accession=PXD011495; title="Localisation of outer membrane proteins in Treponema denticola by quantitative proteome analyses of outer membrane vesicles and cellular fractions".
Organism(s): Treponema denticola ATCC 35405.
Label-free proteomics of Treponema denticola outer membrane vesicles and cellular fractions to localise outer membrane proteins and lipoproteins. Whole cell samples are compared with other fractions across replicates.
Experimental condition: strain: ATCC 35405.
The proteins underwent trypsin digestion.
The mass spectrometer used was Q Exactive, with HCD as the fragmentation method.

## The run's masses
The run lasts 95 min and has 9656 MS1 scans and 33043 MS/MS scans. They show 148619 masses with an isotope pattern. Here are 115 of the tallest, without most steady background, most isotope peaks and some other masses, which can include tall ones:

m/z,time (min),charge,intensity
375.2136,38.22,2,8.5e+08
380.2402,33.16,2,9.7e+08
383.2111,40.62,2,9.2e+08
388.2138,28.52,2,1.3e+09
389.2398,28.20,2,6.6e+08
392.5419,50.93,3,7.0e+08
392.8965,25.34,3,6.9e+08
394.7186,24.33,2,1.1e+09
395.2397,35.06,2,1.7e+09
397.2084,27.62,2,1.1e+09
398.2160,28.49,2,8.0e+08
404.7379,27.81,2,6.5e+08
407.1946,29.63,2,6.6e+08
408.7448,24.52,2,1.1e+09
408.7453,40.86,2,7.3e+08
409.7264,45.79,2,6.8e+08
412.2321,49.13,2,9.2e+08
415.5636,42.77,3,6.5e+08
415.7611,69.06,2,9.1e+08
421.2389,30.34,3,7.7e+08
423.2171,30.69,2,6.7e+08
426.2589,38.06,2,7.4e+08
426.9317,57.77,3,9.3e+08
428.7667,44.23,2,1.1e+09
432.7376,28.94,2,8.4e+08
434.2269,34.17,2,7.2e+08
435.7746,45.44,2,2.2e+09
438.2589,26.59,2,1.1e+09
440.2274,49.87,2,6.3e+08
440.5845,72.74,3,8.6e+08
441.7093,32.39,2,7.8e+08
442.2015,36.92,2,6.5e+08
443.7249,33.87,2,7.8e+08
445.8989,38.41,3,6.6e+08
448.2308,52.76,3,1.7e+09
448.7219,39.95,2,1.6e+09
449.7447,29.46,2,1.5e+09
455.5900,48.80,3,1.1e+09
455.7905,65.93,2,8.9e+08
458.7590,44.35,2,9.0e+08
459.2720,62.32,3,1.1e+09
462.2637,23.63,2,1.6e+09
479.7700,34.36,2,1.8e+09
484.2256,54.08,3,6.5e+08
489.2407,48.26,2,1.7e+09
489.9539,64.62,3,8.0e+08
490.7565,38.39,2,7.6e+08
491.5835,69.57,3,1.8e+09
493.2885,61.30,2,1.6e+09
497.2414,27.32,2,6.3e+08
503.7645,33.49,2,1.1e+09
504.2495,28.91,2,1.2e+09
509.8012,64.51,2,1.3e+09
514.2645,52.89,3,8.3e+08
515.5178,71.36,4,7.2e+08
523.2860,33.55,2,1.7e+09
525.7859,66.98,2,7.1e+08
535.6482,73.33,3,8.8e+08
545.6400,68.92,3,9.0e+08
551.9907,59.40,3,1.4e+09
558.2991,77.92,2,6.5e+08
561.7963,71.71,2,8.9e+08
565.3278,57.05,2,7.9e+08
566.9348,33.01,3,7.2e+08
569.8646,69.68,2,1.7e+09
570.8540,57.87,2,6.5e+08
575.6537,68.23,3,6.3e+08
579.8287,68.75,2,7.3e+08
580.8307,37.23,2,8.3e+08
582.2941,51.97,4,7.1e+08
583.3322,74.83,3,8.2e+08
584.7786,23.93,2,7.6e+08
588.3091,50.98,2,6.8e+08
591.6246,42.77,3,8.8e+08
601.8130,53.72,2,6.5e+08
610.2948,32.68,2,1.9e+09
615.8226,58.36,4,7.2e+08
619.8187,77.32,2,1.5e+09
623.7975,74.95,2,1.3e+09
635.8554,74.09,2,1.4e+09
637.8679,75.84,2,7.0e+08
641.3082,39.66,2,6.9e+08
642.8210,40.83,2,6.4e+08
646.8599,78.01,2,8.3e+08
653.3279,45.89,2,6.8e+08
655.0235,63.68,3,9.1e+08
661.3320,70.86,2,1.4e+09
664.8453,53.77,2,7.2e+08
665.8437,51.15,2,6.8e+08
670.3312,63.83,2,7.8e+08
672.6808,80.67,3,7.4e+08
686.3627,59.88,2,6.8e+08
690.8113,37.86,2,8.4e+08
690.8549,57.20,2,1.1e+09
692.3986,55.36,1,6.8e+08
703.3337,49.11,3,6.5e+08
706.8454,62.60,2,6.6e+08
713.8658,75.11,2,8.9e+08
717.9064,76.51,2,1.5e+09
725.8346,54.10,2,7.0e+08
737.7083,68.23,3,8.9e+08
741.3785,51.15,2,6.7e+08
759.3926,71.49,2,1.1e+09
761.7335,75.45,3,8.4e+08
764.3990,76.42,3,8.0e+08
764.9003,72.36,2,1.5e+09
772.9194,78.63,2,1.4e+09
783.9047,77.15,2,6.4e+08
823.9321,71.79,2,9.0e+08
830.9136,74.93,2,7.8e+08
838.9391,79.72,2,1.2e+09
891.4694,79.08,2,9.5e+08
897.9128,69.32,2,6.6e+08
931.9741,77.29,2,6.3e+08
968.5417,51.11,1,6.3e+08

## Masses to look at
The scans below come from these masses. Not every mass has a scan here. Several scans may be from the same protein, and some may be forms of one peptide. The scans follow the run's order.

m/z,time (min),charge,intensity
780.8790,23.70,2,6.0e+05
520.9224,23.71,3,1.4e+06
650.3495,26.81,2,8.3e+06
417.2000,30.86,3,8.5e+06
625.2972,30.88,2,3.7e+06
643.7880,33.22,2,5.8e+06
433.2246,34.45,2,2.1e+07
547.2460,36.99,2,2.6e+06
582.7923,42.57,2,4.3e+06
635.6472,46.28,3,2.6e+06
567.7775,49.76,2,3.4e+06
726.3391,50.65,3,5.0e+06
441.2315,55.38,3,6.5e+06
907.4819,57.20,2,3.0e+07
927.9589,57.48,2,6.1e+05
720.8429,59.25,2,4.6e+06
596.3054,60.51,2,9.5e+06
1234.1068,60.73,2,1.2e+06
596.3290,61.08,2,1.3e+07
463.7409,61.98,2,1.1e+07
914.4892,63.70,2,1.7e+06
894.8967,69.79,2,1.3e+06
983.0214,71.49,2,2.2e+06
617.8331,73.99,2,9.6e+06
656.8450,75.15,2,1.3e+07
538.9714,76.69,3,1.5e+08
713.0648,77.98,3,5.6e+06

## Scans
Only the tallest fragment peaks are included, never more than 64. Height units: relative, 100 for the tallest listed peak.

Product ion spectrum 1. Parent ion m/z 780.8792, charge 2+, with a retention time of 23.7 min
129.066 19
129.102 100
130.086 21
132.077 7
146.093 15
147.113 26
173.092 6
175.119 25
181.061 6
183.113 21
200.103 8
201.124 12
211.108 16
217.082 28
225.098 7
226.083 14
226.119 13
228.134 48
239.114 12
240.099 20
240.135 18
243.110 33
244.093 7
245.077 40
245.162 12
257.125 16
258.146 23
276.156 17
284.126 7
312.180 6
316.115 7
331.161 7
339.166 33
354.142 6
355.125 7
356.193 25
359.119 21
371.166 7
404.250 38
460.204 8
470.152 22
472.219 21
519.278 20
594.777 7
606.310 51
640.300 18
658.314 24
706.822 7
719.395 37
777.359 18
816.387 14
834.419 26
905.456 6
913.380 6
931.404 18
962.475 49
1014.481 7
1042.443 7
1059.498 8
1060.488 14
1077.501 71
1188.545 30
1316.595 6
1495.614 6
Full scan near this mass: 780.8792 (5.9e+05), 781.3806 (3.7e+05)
Ions assigned: y1 +K = 147.113; y2 +E = 276.156; y3 +K = 404.250; y4 +D = 519.278; y5 +S = 606.310; y6 +I = 719.395; y7 +D = 834.419; y8 +A = 905.456; y9 +G = 962.475; y10 +N[Deamidated] = 1077.501; b2 +LN = 228.134; b3 +Q = 356.193; y1-H2O = 129.102; y1-NH3 = 130.086; y2-H2O = 258.146; y10-H2O = 1059.498; y10-NH3 = 1060.488; y11-NH3 = 1188.545; y11-NH3 2+ = 594.777; y12-NH3 = 1316.595; y12-H2O 2+ = 658.314; b2-NH3 = 211.108; b3-NH3 = 339.166; GA internal = 129.066; IS-H2O internal = 183.113; IS internal = 201.124; NQ internal = 243.110; QN[Deamidated] internal = 244.093; QQ internal = 257.125; SDK internal = 331.161; N[Deamidated]GAD internal = 359.119; NQQ internal = 371.166; SDKE internal = 460.204
Putative peptide: LNQQN[Deamidated]GADISDKEK, almost certain, 99%

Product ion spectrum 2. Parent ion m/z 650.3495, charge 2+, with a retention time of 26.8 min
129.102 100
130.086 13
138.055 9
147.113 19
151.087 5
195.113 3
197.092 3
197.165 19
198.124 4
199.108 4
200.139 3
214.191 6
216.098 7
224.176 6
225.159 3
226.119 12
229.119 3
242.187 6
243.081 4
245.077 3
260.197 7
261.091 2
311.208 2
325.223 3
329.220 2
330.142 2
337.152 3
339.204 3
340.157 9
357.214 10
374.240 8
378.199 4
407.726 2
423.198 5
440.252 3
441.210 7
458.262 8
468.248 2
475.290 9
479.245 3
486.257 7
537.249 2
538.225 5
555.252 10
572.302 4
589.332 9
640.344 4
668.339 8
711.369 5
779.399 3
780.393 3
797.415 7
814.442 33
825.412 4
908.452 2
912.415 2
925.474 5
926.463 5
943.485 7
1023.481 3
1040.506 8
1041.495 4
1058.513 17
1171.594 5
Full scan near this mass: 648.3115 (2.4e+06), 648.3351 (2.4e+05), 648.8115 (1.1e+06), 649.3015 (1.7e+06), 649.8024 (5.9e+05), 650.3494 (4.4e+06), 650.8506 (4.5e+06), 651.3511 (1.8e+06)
Ions assigned: y1 +K = 147.113; y2 +I = 260.197; y3 +N = 374.240; y4 +T = 475.290; y5 +N = 589.332; y7 +PQ = 814.442; y7 2+ = 407.726; y8 +E = 943.485; y9 +D = 1058.513; y10 +I = 1171.594; b2 +KI = 242.187; b3 +D = 357.214; b4 +E = 486.257; b6 +PQ = 711.369; b7 +N = 825.412; b8 +T = 926.463; b9 +N = 1040.506; y1-H2O = 129.102; y1-NH3 = 130.086; y4-NH3 = 458.262; y5-NH3 = 572.302; y7-NH3 = 797.415; y8-H2O = 925.474; y9-NH3 = 1041.495; b2-H2O = 224.176; b2-NH3 = 225.159; b3-H2O = 339.204; b4-H2O = 468.248; b8-H2O = 908.452; b9-NH3 = 1023.481; a2 = 214.191; a3 = 329.220; PQ-CO internal = 198.124; NT internal = 216.098; PQ internal = 226.119; ID internal = 229.119; DE internal = 245.077; NTN internal = 330.142; PQNT internal = 441.210; PQNTN internal = 555.252; PQNTNI internal = 668.339
Putative peptide: KIDEPQNTNIK, almost certain, 99%

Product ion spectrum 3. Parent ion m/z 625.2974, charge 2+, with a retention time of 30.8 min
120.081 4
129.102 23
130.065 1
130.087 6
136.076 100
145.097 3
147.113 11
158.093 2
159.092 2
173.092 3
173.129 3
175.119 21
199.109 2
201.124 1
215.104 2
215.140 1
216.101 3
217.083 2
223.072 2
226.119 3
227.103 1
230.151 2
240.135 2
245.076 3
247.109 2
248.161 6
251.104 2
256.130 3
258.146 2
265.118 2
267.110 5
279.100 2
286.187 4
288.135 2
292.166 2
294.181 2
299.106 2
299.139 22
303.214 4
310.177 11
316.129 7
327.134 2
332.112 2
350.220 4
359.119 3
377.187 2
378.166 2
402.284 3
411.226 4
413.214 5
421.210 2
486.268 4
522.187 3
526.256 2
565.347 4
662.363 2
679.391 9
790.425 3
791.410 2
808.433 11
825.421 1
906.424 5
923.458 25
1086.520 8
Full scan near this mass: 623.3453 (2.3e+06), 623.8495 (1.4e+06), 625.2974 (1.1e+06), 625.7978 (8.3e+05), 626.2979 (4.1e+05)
Ions assigned: y1 +R = 175.119; y2 +K = 303.214; y3 +V = 402.284; y4 +Y = 565.347; y5 +N = 679.391; y6 +E = 808.433; y7 +D = 923.458; y8 +Y = 1086.520; b2 +YY = 327.134; y1-NH3 = 158.093; y2-NH3 = 286.187; y5-NH3 = 662.363; y6-H2O = 790.425; y6-NH3 = 791.410; y7-NH3 = 906.424; a2 = 299.139; DE-CO internal = 217.083; DE internal = 245.076; YD-CO internal = 251.104; YD internal = 279.100; DEN internal = 359.119; YDEN internal = 522.187; imm(Y) = 136.076
Putative peptide: YYDENYVKR, almost certain, 99%

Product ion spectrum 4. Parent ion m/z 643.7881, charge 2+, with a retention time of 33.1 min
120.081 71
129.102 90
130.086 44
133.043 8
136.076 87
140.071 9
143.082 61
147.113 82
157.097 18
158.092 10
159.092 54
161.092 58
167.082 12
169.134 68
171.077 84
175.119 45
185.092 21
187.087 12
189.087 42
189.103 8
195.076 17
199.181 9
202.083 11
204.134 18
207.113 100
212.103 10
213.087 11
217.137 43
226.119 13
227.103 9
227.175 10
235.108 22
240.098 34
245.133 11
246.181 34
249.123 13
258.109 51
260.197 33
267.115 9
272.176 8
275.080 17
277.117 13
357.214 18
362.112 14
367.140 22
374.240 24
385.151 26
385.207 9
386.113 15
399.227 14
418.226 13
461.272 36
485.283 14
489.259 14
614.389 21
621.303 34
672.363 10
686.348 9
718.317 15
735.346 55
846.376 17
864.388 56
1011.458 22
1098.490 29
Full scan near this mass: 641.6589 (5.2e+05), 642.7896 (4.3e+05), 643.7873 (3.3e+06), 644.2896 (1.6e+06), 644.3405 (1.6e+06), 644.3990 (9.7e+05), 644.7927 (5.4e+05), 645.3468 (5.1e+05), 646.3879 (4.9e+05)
Ions assigned: y1 +K = 147.113; y2 +L = 260.197; y3 +N = 374.240; y4 +S = 461.272; y5 +C[Carbamidomethyl] = 621.303; y6 +N = 735.346; y7 +E = 864.388; y8 +F = 1011.458; y9 +S = 1098.490; b2 +ST = 189.087; y1-H2O = 129.102; y1-NH3 = 130.086; y3-NH3 = 357.214; y6-NH3 = 718.317; y7-H2O = 846.376; b2-H2O = 171.077; b3-H2O = 258.109; a2 = 161.092; SN internal = 202.083; SF-CO internal = 207.113; SF internal = 235.108; FE-CO internal = 249.123; NC[Carbamidomethyl] internal = 275.080; FE internal = 277.117; NC[Carbamidomethyl]S internal = 362.112; imm(F) = 120.081; imm(C(cam)) = 133.043
Putative peptide: STSFENC[Carbamidomethyl]SNLK, almost certain, 99%

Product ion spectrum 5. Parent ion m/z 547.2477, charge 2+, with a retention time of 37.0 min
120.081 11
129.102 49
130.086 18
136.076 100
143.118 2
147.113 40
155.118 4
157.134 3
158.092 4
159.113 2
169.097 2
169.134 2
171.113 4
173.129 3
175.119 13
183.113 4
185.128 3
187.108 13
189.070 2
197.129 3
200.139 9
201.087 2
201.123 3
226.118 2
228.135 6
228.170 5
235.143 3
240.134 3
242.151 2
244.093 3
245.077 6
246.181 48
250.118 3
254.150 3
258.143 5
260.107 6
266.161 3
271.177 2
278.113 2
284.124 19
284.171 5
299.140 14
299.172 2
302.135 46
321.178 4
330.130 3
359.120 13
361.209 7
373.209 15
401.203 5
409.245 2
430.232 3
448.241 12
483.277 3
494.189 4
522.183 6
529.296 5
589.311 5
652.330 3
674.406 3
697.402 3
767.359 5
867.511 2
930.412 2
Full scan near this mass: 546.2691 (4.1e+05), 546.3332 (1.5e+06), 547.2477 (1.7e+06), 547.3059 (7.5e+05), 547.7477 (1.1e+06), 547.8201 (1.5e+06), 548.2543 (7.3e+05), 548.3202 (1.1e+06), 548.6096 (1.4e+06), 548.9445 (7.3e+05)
Compared with scan 3, the neutral mass is about 156.10 Da lighter. Shifted by that mass: scan 3's y2 to 147.113 (y1 here), y3 to 246.181 (y2 here), y4 to 409.245 (y3 here), y6 to 652.330 (y5 here), y7 to 767.359 (y6 here).
Ions assigned: y1 +K = 147.113; y2 +V = 246.181; y3 +Y = 409.245; y5 +EN = 652.330; y6 +D = 767.359; y1-H2O = 129.102; y1-NH3 = 130.086; y2-H2O = 228.170; a2 = 299.140; DEN internal = 359.120; YDEN internal = 522.183; imm(Y) = 136.076
Putative peptide: YYDENYVK, almost certain, 99%

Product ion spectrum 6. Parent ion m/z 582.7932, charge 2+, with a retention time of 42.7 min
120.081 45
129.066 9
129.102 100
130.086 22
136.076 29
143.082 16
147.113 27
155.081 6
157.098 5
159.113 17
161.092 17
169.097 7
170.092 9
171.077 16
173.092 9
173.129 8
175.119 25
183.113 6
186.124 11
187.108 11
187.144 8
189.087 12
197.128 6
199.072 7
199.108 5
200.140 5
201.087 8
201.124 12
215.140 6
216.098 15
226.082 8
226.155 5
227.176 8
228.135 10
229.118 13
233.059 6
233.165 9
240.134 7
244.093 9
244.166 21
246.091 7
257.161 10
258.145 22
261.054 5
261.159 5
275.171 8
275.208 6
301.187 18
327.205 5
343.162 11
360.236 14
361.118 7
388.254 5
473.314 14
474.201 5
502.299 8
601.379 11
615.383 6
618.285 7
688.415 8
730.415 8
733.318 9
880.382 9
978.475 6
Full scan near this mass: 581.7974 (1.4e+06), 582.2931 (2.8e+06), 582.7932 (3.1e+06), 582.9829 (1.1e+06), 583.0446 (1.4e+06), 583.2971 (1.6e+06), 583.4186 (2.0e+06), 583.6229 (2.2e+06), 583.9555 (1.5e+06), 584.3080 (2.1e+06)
Ions assigned: y1 +K = 147.113; y2 +Q = 275.171; y3 +I = 388.254; y4 +N = 502.299; y5 +L = 615.383; y6 +D = 730.415; b2 +ST = 189.087; y1-H2O = 129.102; y1-NH3 = 130.086; y2-H2O = 257.161; y2-NH3 = 258.145; b2-H2O = 171.077; a2 = 161.092
Putative peptide: STNMDLNIQK isolated at M+1, almost certain, 99%

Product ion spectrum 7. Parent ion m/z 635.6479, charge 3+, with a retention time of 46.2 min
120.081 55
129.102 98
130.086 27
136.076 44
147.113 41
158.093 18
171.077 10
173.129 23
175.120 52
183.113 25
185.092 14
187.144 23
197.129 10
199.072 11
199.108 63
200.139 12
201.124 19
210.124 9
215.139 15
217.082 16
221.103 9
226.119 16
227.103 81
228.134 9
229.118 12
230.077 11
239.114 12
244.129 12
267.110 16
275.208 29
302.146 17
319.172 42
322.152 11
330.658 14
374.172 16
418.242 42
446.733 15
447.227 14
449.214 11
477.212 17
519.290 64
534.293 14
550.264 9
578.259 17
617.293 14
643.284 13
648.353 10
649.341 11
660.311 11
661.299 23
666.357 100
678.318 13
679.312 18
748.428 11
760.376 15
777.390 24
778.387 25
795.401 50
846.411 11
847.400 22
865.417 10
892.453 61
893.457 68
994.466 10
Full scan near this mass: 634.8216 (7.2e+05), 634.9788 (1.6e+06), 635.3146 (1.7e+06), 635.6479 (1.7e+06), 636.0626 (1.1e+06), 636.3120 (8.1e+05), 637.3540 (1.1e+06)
Ions assigned: y1 +R = 175.120; y3 +GS = 319.172; y4 +V = 418.242; y5 +T = 519.290; y6 +F = 666.357; y8 +PE = 892.453; y8 2+ = 446.733; b2 +QV = 228.134; b7 = 795.401; y1-NH3 = 158.093; y3-NH3 = 302.146; y6-H2O = 648.353; b2-H2O = 210.124; b4-NH3 = 477.212; b5-NH3 = 578.259; b6-H2O = 678.318; b6-NH3 = 679.312; b7-H2O = 777.390; a2 = 200.139; TV-CO internal = 173.129; TV-H2O internal = 183.113; SE-H2O internal = 199.072; EP-CO internal = 199.108; TV internal = 201.124; SE internal = 217.082; HT-H2O internal = 221.103; VGS-H2O internal = 226.119; EP internal = 227.103; VE internal = 229.118; HT internal = 239.114; VGS internal = 244.129; EH internal = 267.110; PEF internal = 374.172; imm(F) = 120.081; b7-H2O M+1 = 778.387; y8 M+1 = 893.457
Putative peptide: QVEHTTVSEPEFTVGSR isolated at M+2, almost certain, 99%

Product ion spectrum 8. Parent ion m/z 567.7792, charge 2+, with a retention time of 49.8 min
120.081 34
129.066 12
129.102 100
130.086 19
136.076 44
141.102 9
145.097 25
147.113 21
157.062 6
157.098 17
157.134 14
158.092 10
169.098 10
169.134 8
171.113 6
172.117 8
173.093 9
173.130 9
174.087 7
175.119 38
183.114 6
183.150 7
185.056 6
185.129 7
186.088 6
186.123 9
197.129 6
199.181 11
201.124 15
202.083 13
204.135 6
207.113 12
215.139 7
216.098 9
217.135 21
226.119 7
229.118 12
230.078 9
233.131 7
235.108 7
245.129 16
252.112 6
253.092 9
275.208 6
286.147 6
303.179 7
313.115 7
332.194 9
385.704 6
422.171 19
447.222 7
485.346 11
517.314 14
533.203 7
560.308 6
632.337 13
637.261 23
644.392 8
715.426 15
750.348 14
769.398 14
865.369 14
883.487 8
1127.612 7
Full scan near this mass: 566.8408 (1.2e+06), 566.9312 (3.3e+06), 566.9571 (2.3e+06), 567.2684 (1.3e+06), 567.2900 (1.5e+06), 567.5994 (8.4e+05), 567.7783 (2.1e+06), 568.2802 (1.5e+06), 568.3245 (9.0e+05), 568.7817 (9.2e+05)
Ions assigned: y1 +K = 147.113; y3 +C[Carbamidomethyl]D = 422.171; y5 +SQ = 637.261; y6 +L = 750.348; y7 +D = 865.369; b2 +GV = 157.098; y1-NH3 = 130.086; y4-NH3 = 533.203; a2 = 129.102
Putative peptide: GVLDLSQC[Carbamidomethyl]DK, almost certain, 99%

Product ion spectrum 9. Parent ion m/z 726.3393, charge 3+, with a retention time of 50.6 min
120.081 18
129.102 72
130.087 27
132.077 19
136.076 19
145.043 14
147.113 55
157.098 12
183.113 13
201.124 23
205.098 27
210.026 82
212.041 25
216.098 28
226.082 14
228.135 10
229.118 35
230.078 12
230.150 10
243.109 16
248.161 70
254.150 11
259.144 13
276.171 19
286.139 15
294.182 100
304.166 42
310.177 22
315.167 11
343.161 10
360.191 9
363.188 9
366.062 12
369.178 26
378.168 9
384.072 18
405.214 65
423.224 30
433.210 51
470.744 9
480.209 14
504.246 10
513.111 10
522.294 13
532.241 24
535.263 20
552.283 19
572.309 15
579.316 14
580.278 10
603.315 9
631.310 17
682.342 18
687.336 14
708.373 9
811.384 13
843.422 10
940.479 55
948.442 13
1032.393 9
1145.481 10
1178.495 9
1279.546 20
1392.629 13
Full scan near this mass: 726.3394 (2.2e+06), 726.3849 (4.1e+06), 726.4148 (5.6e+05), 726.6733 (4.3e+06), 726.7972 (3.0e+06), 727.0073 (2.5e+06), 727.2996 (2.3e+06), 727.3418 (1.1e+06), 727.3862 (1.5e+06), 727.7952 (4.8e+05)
Ions assigned: y1 +K = 147.113; y2 +T = 248.161; y3 +D = 363.188; y6 +FTA = 682.342; y7 +E = 811.384; y8 +H = 948.442; y9 2+ +D = 532.241; y10 +D = 1178.495; y11 +T = 1279.546; y12 +L = 1392.629; b2 +ID = 229.118; b3 +N = 343.161; y1-H2O = 129.102; y1-NH3 = 130.087; y2-H2O = 230.150; a2 = 201.124; a3 = 315.167; SGA internal = 216.098; GAV internal = 228.135; EFT internal = 378.168; imm(F) = 120.081
Putative peptide: IDNQSGAVLTDDHEFTADTK, almost certain, 99%

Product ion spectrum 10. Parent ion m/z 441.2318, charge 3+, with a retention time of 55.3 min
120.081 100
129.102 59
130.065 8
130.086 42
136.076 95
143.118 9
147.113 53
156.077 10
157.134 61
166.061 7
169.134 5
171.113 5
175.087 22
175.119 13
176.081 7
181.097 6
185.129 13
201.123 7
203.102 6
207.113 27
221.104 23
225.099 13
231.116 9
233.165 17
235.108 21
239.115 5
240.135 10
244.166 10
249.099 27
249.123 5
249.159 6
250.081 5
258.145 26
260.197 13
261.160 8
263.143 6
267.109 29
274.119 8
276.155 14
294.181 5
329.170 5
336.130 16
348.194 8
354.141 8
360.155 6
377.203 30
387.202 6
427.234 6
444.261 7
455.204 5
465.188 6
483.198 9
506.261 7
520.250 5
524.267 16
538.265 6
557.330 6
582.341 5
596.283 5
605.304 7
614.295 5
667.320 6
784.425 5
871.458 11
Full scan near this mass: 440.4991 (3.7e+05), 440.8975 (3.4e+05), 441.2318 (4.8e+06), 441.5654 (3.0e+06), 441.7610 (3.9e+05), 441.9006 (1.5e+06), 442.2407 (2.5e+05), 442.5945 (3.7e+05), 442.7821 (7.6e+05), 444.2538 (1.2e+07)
Ions assigned: y1 +K = 147.113; y2 +E = 276.155; y3 +T = 377.203; y4 +F = 524.267; y6 +FL = 784.425; y7 +S = 871.458; b2 +AI = 185.129; b5 +EHS = 538.265; y1-H2O = 129.102; y1-NH3 = 130.086; y2-H2O = 258.145; y4-H2O = 506.261; b5-H2O = 520.250; b6-H2O = 667.320; a2 = 157.134; SF-CO internal = 207.113; HS internal = 225.099; FL-CO internal = 233.165; SF internal = 235.108; EH-CO internal = 239.115; EH-H2O internal = 249.099; FT internal = 249.123; FL internal = 261.160; EH internal = 267.109; EHS-H2O internal = 336.130; SFL internal = 348.194; EHS internal = 354.141; imm(F) = 120.081
Putative peptide: AIEHSFLFTEK, almost certain, 99%

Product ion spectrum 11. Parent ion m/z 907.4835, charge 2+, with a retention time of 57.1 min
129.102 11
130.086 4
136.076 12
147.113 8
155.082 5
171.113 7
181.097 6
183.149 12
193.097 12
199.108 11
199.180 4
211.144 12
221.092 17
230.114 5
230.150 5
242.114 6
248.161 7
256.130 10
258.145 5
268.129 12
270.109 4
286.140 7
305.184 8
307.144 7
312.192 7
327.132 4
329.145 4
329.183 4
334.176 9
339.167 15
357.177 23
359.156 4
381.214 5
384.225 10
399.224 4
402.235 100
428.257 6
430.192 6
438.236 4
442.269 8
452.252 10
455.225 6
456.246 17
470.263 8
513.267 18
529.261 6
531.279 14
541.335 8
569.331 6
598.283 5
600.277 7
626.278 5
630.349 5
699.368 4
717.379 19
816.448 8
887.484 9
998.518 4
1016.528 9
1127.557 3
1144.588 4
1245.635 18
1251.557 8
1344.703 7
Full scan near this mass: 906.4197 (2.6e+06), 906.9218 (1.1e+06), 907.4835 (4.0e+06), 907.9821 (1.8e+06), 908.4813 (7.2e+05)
Ions assigned: y1 +K = 147.113; y2 +T = 248.161; y3 +G = 305.184; y4 +P = 402.235; y5 +E = 531.279; y6 +V = 630.349; y7 +S = 717.379; y8 +V = 816.448; y9 +A = 887.484; y10 +E = 1016.528; y11 +Q = 1144.588; y12 +T = 1245.635; y13 +V = 1344.703; b2 +LP = 211.144; b3 +T = 312.192; b4 +S = 399.224; b5 +A = 470.263; b6 +V = 569.331; b10 = 998.518; y1-H2O = 129.102; y1-NH3 = 130.086; y2-H2O = 230.150; y4-H2O = 384.225; y5-H2O = 513.267; y7-H2O = 699.368; y11-NH3 = 1127.557; b4-H2O = 381.214; b5-H2O = 452.252; a2 = 183.149; a5 = 442.269; a6 = 541.335; PG internal = 155.082; AV internal = 171.113; PT-H2O internal = 181.097; PT internal = 199.108; TQ internal = 230.114; PGT internal = 256.130; SAV internal = 258.145; PTS-H2O internal = 268.129; PTS internal = 286.140; QEA internal = 329.145; VTQ internal = 329.183; PTSA internal = 357.177; TQE internal = 359.156; TQEA internal = 430.192; PTSAV internal = 456.246
Putative peptide: LPTSAVTQEAVSVEPGTK, almost certain, 99%

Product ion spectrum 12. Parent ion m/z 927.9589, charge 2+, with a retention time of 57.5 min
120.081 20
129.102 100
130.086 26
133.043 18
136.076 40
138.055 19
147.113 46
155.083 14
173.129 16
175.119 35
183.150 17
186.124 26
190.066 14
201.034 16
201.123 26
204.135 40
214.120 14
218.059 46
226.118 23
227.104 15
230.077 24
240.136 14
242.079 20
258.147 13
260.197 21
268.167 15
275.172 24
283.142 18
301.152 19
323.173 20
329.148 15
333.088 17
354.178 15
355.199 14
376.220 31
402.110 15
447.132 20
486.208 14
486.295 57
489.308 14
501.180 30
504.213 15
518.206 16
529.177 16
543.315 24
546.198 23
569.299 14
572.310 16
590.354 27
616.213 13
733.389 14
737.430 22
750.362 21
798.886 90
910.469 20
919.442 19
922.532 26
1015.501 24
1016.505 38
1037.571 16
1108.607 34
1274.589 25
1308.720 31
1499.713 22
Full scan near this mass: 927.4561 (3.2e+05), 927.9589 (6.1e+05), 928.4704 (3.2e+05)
Ions assigned: nothing assigned
Putative peptide: no reliable match

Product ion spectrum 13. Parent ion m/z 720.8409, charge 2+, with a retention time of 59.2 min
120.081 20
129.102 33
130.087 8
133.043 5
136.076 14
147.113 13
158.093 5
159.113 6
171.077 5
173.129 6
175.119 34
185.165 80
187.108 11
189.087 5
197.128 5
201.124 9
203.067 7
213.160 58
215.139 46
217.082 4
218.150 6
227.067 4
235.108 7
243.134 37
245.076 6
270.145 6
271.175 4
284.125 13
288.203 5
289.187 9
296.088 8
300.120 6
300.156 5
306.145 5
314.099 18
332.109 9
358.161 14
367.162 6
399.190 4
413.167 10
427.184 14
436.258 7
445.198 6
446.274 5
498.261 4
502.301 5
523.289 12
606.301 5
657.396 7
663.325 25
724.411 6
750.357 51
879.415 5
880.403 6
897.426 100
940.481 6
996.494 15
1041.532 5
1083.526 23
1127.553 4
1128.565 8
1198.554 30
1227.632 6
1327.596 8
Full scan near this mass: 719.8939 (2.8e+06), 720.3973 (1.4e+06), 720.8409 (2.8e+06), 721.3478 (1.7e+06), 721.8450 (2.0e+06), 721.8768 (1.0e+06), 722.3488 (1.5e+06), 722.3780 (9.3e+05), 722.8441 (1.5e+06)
Ions assigned: y1 +R = 175.119; y2 +L = 288.203; y4 +SA = 446.274; y5 +C[Carbamidomethyl] = 606.301; y6 +G = 663.325; y7 +S = 750.357; y8 +F = 897.426; y9 +V = 996.494; y10 +S = 1083.526; y11 +D = 1198.554; y12 +E = 1327.596; b2 +IE = 243.134; b3 +D = 358.161; b4 +S = 445.198; y1-NH3 = 158.093; y2-NH3 = 271.175; y8-H2O = 879.415; y8-NH3 = 880.403; b4-H2O = 427.184; a2 = 215.139; SV-CO internal = 159.113; SV internal = 187.108; DS internal = 203.067; ED-CO internal = 217.082; ED-H2O internal = 227.067; FS internal = 235.108; ED internal = 245.076; EDS-H2O internal = 314.099; EDS internal = 332.109; imm(F) = 120.081; imm(C(cam)) = 133.043
Putative peptide: IEDSVFSGC[Carbamidomethyl]SALR, almost certain, 99%

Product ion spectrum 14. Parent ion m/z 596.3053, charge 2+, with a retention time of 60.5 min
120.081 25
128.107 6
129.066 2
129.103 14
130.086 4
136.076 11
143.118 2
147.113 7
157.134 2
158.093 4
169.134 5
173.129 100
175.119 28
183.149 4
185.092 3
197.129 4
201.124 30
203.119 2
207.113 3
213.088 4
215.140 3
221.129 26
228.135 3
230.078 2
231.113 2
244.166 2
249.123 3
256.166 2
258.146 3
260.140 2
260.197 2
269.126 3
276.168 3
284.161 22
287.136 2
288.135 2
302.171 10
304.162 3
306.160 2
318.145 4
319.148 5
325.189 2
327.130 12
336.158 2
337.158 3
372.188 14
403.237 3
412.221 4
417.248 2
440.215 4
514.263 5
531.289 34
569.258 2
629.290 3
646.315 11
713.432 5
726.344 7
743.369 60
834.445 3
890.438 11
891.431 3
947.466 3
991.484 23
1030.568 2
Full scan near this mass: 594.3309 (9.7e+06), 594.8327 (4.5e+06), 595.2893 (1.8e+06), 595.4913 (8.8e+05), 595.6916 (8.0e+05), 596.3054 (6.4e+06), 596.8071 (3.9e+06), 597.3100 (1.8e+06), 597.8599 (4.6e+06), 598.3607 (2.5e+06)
Ions assigned: y1 +R = 175.119; y2 +E = 304.162; y3 +L = 417.248; y4 +N = 531.289; y5 +D = 646.315; y6 +P = 743.369; y6 2+ = 372.188; y7 +F = 890.438; y8 +T = 991.484; b2 +SI = 201.124; b3 +T = 302.171; y1-NH3 = 158.093; y2-NH3 = 287.136; y4-NH3 = 514.263; y5-NH3 = 629.290; y6-NH3 = 726.344; b3-H2O = 284.161; a2 = 173.129; PD-CO internal = 185.092; IT-H2O internal = 197.129; PD internal = 213.088; IT internal = 215.140; TF-CO internal = 221.129; NL internal = 228.135; DN internal = 230.078; TF-H2O internal = 231.113; TF internal = 249.123; PDN internal = 327.130; PDNL internal = 440.215; PDNLE internal = 569.258; imm(F) = 120.081
Putative peptide: SITFPDNLER, almost certain, 99%

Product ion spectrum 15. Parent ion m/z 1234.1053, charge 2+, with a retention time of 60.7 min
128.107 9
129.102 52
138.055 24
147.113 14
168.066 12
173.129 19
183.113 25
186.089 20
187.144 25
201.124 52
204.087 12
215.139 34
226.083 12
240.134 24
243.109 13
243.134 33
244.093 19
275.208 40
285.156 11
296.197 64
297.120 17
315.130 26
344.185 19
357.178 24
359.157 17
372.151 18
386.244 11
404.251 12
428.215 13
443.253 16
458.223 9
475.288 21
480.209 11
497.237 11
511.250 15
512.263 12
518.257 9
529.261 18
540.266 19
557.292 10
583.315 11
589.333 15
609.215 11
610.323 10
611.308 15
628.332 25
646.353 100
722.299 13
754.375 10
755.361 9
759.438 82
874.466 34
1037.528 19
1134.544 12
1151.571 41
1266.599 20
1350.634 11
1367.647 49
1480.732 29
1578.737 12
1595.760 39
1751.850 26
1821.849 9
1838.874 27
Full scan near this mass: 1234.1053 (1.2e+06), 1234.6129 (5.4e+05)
Ions assigned: nothing assigned
Putative peptide: no peptide assigned
Part of the spectrum fits: VTIENASGVDITDNYDIGNAEKK (2+), giving y1 = 147.113; b2 = 201.124; y2 = 275.208; y3 = 404.251; b4 = 443.253; y4 = 475.288; b5 = 557.292; y5 = 589.333; b6 = 628.332; y6 = 646.353; y7 = 759.438; y8 = 874.466; y9 = 1037.528; y10 = 1151.571; y11 = 1266.599; y12 = 1367.647; y13 = 1480.732; y14 = 1595.760; y16 = 1751.850; y17 = 1838.874

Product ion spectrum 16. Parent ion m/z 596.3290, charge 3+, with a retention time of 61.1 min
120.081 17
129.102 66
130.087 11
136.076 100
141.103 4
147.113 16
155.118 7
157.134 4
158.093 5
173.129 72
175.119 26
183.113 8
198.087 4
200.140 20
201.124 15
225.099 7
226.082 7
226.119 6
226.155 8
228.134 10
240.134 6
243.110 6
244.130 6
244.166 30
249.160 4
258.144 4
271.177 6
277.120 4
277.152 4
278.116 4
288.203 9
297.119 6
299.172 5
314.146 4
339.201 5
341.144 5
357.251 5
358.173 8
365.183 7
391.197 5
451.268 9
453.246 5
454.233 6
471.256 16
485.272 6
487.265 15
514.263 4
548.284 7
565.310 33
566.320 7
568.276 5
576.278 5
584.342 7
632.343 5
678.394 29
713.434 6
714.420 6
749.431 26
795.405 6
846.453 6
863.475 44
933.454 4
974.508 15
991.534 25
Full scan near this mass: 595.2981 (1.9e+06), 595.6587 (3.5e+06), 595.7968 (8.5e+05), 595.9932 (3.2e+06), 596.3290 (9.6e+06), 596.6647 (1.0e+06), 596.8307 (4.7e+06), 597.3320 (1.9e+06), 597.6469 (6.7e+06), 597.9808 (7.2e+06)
Ions assigned: y1 +K = 147.113; y2 +P = 244.166; y3 +L = 357.251; y6 +NDK = 714.420; b2 +NL = 228.134; b4 +KE = 485.272; b5 +F = 632.343; b6 +Y = 795.405; y1-H2O = 129.102; y1-NH3 = 130.087; y2-H2O = 226.155; b3-NH3 = 339.201; a2 = 200.140; NDK internal = 358.173; YLN internal = 391.197; LNDK internal = 471.256; KEFY internal = 568.276; imm(F) = 120.081; imm(Y) = 136.076
Putative peptide: NLKEFYYLNDKLPK isolated at M+2, highly likely, 95%

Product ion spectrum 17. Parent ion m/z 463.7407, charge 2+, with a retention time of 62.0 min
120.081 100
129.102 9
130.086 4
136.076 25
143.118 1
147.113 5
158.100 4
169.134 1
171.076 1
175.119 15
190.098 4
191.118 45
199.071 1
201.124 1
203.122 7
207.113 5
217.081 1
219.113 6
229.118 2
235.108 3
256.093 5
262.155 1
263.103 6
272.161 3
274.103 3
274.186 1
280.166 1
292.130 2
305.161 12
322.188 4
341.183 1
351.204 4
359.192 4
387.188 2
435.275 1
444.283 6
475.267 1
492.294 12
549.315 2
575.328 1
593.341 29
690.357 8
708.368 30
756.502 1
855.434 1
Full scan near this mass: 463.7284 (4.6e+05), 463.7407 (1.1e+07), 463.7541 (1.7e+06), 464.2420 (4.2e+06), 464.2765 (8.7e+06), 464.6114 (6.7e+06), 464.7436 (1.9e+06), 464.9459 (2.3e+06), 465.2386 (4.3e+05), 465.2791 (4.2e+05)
Ions assigned: y1 +R = 175.119; y2 +F = 322.188; y3 +I = 435.275; y4 +G = 492.294; y5 +T = 593.341; y6 +D = 708.368; y7 +F = 855.434; b2 +AF = 219.113; y2-NH3 = 305.161; y4-NH3 = 475.267; y5-H2O = 575.328; y6-H2O = 690.357; a2 = 191.118; DT-H2O internal = 199.071; DT internal = 217.081; FD-CO internal = 235.108; DTG-H2O internal = 256.093; FD internal = 263.103; TGI internal = 272.161; DTG internal = 274.103; DTGI internal = 387.188; imm(F) = 120.081
Putative peptide: AFDTGIFR, almost certain, 99%

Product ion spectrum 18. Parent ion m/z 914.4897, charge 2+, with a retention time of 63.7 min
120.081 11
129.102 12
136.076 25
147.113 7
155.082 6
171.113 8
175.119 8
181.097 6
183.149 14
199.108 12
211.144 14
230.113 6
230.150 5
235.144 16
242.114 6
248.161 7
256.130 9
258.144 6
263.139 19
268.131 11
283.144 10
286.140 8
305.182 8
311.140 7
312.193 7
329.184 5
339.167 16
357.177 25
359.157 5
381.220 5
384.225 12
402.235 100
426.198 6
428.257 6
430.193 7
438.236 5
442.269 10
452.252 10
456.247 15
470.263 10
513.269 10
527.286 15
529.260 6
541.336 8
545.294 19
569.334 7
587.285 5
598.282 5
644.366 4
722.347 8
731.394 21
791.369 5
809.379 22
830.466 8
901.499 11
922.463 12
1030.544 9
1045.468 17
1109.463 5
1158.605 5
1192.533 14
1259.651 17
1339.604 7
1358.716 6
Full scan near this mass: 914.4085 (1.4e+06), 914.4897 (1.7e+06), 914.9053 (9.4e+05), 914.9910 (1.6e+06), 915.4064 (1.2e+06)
Against scan 11, the neutral mass is about 14.01 Da heavier. Recurring here: that scan's b2, b3, b5, b6, y1, y2, y3 and y4. Moved by the same mass: scan 11's y5 to 545.294, y6 to 644.366, y7 to 731.394, y8 to 830.466, y9 to 901.499.
Ions assigned: y1 +K = 147.113; y2 +T = 248.161; y3 +G = 305.182; y4 +P = 402.235; y5 +E[Methyl] = 545.294; y6 +V = 644.366; y7 +S = 731.394; y8 +V = 830.466; y9 +A = 901.499; y10 +E = 1030.544; y11 +Q = 1158.605; y12 +T = 1259.651; y13 +V = 1358.716; b2 +LP = 211.144; b3 +T = 312.193; b5 +SA = 470.263; b6 +V = 569.334; y1-H2O = 129.102; y2-H2O = 230.150; y4-H2O = 384.225; y5-H2O = 527.286; b5-H2O = 452.252; a2 = 183.149; a5 = 442.269; a6 = 541.336; PG internal = 155.082; AV internal = 171.113; PT-H2O internal = 181.097; PT internal = 199.108; TQ internal = 230.113; PGT internal = 256.130; SAV internal = 258.144; PTS-H2O internal = 268.131; PTS internal = 286.140; VTQ internal = 329.184; PTSA internal = 357.177; TQE internal = 359.157; TQEA internal = 430.193; PTSAV internal = 456.247
Putative peptide: LPTSAVTQEAVSVE[Methyl]PGTK, highly likely, 90%

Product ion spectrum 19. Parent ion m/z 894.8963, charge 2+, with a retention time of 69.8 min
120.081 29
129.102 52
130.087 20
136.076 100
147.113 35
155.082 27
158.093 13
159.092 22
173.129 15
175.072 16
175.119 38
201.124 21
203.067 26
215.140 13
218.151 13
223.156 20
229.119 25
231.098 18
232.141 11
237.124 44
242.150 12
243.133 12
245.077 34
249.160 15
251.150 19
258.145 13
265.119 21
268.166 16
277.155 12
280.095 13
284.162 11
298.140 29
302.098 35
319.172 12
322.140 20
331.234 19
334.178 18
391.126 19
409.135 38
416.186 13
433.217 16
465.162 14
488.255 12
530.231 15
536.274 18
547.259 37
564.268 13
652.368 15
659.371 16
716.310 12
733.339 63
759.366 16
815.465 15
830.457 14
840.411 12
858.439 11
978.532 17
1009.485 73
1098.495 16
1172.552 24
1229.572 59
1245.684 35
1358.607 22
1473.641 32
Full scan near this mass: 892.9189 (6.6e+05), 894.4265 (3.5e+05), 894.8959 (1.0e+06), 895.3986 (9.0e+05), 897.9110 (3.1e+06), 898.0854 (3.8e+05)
Ions assigned: y1 +R = 175.119; y2 +G = 232.141; y3 +S = 319.172; y4 +N = 433.217; y5 +N = 547.259; y6 +W = 733.339; y8 +IY = 1009.485; y9 +Y = 1172.552; y10 +G = 1229.572; y11 +E = 1358.607; y12 +D = 1473.641; b2 +DS = 203.067; y1-NH3 = 158.093; y4-NH3 = 416.186; y5-NH3 = 530.231; y6-NH3 = 716.310; b3-H2O = 298.140; a2 = 175.072; SI-CO internal = 173.129; SI internal = 201.124; ID internal = 229.119; DE internal = 245.077; YI-CO internal = 249.160; YI internal = 277.155; DEG internal = 302.098; GYI internal = 334.178; DEGY internal = 465.162; imm(Y) = 136.076; imm(W) = 159.092
Putative peptide: DSIDEGYIYWNNSGR, almost certain, 99%

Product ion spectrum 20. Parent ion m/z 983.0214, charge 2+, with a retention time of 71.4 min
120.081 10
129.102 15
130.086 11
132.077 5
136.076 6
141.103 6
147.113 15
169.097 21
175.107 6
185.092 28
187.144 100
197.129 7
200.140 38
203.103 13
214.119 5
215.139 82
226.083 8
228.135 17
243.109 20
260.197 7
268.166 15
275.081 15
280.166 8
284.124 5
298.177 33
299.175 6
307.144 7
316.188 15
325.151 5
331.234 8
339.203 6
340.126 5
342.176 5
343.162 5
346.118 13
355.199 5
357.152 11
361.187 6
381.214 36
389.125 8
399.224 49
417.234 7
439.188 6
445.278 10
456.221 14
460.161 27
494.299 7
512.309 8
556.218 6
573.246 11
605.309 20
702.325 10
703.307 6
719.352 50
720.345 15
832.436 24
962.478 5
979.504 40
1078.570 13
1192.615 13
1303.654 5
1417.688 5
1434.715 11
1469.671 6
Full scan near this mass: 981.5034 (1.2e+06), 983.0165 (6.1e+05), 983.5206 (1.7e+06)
Ions assigned: y1 +K = 147.113; y2 +I = 260.197; y3 +A = 331.234; y4 +N = 445.278; y5 +C[Carbamidomethyl] = 605.309; y6 +N = 719.352; y7 +I = 832.436; y8 +F = 979.504; y9 +V = 1078.570; y10 +N = 1192.615; y12 +NQ = 1434.715; b2 +TI = 215.139; b3 +T = 316.188; b4 +T = 417.234; y1-H2O = 129.102; y1-NH3 = 130.086; y6-NH3 = 702.325; y8-NH3 = 962.478; y11-NH3 = 1303.654; y12-NH3 = 1417.688; b2-H2O = 197.129; b3-H2O = 298.177; b4-H2O = 399.224; b5-H2O = 512.309; a2 = 187.144; TT-CO internal = 175.107; TT-H2O internal = 185.092; IN-CO internal = 200.140; TT internal = 203.103; NV internal = 214.119; IN internal = 228.135; NQ internal = 243.109; NC[Carbamidomethyl] internal = 275.081; QNV internal = 342.176; C[Carbamidomethyl]NA internal = 346.118; NQN internal = 357.152; NVF internal = 361.187; NC[Carbamidomethyl]N internal = 389.125; NQNV internal = 456.221; NC[Carbamidomethyl]NA internal = 460.161; imm(F) = 120.081
Putative peptide: TITTINQNVFINC[Carbamidomethyl]NAIK isolated at M+1, almost certain, 99%

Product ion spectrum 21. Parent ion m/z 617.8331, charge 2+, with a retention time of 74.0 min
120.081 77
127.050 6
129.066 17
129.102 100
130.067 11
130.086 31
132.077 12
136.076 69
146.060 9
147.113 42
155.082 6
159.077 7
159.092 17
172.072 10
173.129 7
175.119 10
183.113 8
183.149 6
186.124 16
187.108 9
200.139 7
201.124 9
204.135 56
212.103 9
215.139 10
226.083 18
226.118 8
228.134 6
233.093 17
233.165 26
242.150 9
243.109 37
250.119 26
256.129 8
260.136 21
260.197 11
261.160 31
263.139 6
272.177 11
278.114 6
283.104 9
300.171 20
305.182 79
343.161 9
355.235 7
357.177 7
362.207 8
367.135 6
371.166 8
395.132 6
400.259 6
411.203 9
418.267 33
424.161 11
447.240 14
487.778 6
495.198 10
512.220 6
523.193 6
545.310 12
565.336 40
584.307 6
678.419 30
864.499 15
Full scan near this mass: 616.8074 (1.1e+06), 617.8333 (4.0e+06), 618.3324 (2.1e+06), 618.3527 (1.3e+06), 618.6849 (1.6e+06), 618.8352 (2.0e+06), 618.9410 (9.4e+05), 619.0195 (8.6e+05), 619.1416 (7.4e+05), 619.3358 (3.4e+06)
Ions assigned: y1 +K = 147.113; y2 +G = 204.135; y3 +T = 305.182; y4 +L = 418.267; y5 +F = 565.336; y6 +L = 678.419; y7 +W = 864.499; b2 +AG = 129.066; b3 +N = 243.109; b4 +Q = 371.166; y1-H2O = 129.102; y1-NH3 = 130.086; y2-H2O = 186.124; y2-NH3 = 187.108; y4-H2O = 400.259; y8-H2O 2+ = 487.778; b3-NH3 = 226.083; TG internal = 159.077; GN internal = 172.072; LT internal = 215.139; LF-CO internal = 233.165; LF internal = 261.160; WL-CO internal = 272.177; WL internal = 300.171; FLT internal = 362.207; WLF internal = 447.240; imm(F) = 120.081; imm(W) = 159.092
Putative peptide: AGNQWLFLTGK, almost certain, 99%

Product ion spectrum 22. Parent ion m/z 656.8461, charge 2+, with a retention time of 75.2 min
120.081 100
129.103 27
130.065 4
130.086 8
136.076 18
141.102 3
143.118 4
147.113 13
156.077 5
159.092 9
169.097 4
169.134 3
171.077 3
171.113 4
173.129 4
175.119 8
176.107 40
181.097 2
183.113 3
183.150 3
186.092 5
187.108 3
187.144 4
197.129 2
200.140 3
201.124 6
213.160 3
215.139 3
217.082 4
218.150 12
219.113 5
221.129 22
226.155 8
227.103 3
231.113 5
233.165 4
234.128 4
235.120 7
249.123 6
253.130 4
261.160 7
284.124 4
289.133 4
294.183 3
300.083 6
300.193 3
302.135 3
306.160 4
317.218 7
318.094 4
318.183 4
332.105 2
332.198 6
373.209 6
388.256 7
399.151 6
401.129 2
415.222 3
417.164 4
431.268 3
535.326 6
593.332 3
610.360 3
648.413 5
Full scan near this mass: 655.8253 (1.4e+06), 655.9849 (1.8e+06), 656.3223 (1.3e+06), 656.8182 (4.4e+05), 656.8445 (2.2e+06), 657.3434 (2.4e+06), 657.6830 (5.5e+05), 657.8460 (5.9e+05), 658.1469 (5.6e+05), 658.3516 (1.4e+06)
Ions assigned: y1 +K = 147.113; y2 +A = 218.150; y3 +V = 317.218; y4 +A = 388.256; y5 +F = 535.326; y6 +L = 648.413; b2 +FT = 249.123; y1-H2O = 129.103; y1-NH3 = 130.086; y2-H2O = 200.140; y2-NH3 = 201.124; y3-NH3 = 300.193; b2-H2O = 231.113; a2 = 221.129; AV-CO internal = 143.118; SV-H2O internal = 169.097; AV internal = 171.113; SV internal = 187.108; VL internal = 213.160; TD internal = 217.082; FA internal = 219.113; LF-CO internal = 233.165; LF internal = 261.160; DSV-H2O internal = 284.124; DDS-H2O internal = 300.083; DSV internal = 302.135; DDS internal = 318.094; FAV internal = 318.183; LFA internal = 332.198; DSVL internal = 415.222; DDSV internal = 417.164; VLFA internal = 431.268; imm(F) = 120.081
Putative peptide: FTDDSVLFAVAK, almost certain, 99%

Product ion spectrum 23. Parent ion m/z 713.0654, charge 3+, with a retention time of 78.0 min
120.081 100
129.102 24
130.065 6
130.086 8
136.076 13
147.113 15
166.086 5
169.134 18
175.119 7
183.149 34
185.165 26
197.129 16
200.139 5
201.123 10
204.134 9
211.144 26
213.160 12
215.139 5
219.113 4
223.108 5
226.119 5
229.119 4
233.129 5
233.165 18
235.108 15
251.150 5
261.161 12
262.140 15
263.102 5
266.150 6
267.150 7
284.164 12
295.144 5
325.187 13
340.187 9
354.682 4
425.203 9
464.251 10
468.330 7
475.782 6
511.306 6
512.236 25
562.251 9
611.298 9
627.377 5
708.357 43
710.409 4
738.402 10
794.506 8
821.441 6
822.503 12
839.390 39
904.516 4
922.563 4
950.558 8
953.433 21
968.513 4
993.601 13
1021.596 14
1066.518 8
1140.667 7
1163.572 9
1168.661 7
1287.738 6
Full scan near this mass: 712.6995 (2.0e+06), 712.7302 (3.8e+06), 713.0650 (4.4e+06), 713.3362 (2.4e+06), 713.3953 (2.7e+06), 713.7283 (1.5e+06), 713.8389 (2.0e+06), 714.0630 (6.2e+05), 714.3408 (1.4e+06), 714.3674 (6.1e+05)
Ions assigned: y1 +K = 147.113; y2 +D = 262.140; y3 +Y = 425.203; y4 +S = 512.236; y5 +V = 611.298; y6 +P = 708.357; y6 2+ = 354.682; y7 +I = 821.441; y8 +F = 968.513; b2 +VI = 213.160; b4 +VR = 468.330; b7 +PWA = 822.503; b8 +Q = 950.558; b8 2+ = 475.782; b9 +A = 1021.596; b9 2+ = 511.306; b10 +F = 1168.661; y1-H2O = 129.102; y1-NH3 = 130.086; a2 = 185.165; a7 = 794.506; a8 = 922.563; a9 = 993.601; a10 = 1140.667; PV-CO internal = 169.134; IP-CO internal = 183.149; PV internal = 197.129; IP internal = 211.144; AF internal = 219.113; FI-CO internal = 233.165; FI internal = 261.161; FF-CO internal = 267.150; FF internal = 295.144; PVSYD internal = 562.251; imm(F) = 120.081; imm(Y) = 136.076
Putative peptide: VIVRPWAQAFFIPVSYDK isolated at M+1, highly likely, 90%

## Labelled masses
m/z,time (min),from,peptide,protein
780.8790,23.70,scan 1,LNQQN[Deamidated]GADISDKEK,Leucine Rich Repeat domain protein (Q73M50)
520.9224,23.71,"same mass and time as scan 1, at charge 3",LNQQN[Deamidated]GADISDKEK,Leucine Rich Repeat domain protein (Q73M50)
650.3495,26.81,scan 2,KIDEPQNTNIK,Leucine Rich Repeat domain protein (Q73M50)
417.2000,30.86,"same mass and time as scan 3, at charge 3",YYDENYVKR,Conserved domain protein (Q73KN5)
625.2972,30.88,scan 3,YYDENYVKR,Conserved domain protein (Q73KN5)
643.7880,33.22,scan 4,STSFENC[Carbamidomethyl]SNLK,Leucine Rich Repeat domain protein (Q73M50)
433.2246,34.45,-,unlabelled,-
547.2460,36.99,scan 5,YYDENYVK,Conserved domain protein (Q73KN5)
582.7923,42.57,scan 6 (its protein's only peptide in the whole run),STNMDLNIQK isolated at M+1,Iron-sulfur cluster-binding protein (Q73K51) (rests on one peptide)
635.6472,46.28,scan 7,QVEHTTVSEPEFTVGSR isolated at M+2,Leucine Rich Repeat domain protein (Q73M50)
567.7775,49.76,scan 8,GVLDLSQC[Carbamidomethyl]DK,Leucine Rich Repeat domain protein (Q73M50)
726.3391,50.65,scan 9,IDNQSGAVLTDDHEFTADTK,Leucine Rich Repeat domain protein (Q73M50)
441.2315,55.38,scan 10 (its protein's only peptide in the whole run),AIEHSFLFTEK,Iron-sulfur cluster-binding protein (Q73K51) (rests on one peptide)
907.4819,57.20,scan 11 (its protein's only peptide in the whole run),LPTSAVTQEAVSVEPGTK,"Membrane protein, putative (Q73PZ2) (rests on one peptide)"
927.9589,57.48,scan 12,unlabelled,-
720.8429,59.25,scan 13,IEDSVFSGC[Carbamidomethyl]SALR,Leucine Rich Repeat domain protein (Q73M50)
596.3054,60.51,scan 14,SITFPDNLER,Leucine Rich Repeat domain protein (Q73M50)
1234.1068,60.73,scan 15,unlabelled,-
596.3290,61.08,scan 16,NLKEFYYLNDKLPK isolated at M+2,Conserved domain protein (Q73KN5)
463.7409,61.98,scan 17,AFDTGIFR,Leucine Rich Repeat domain protein (Q73M50)
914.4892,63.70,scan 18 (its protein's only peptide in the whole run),LPTSAVTQEAVSVE[Methyl]PGTK,"Membrane protein, putative (Q73PZ2) (rests on one peptide)"
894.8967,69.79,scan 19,DSIDEGYIYWNNSGR,Conserved domain protein (Q73KN5)
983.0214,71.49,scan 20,TITTINQNVFINC[Carbamidomethyl]NAIK isolated at M+1,Leucine Rich Repeat domain protein (Q73M50)
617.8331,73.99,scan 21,AGNQWLFLTGK,Conserved domain protein (Q73KN5)
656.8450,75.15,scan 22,FTDDSVLFAVAK,Leucine Rich Repeat domain protein (Q73M50)
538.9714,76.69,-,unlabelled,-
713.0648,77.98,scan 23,VIVRPWAQAFFIPVSYDK isolated at M+1,Conserved domain protein (Q73KN5)

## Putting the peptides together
- Scans 1, 2, 4, 7, 8, 9, 13, 14, 17, 20 and 22: 11 peptides of Leucine Rich Repeat domain protein (TDE_1660, Q73M50). These scans cover residues 94-130, 135-151, 262-281, 447-454, 485-501, 751-761, 797-819 and 1048-1057 of its 1518 residues.
- Scans 3, 5, 16, 19, 21 and 23: 6 peptides of Conserved domain protein (TDE_2182, Q73KN5). These scans cover residues 41-51, 58-71, 607-624, 626-634 and 641-655 of its 666 residues.
- Scans 6 and 10: 2 peptides of Iron-sulfur cluster-binding protein (TDE_2371, Q73K51). These scans cover residues 257-277 of its 277 residues.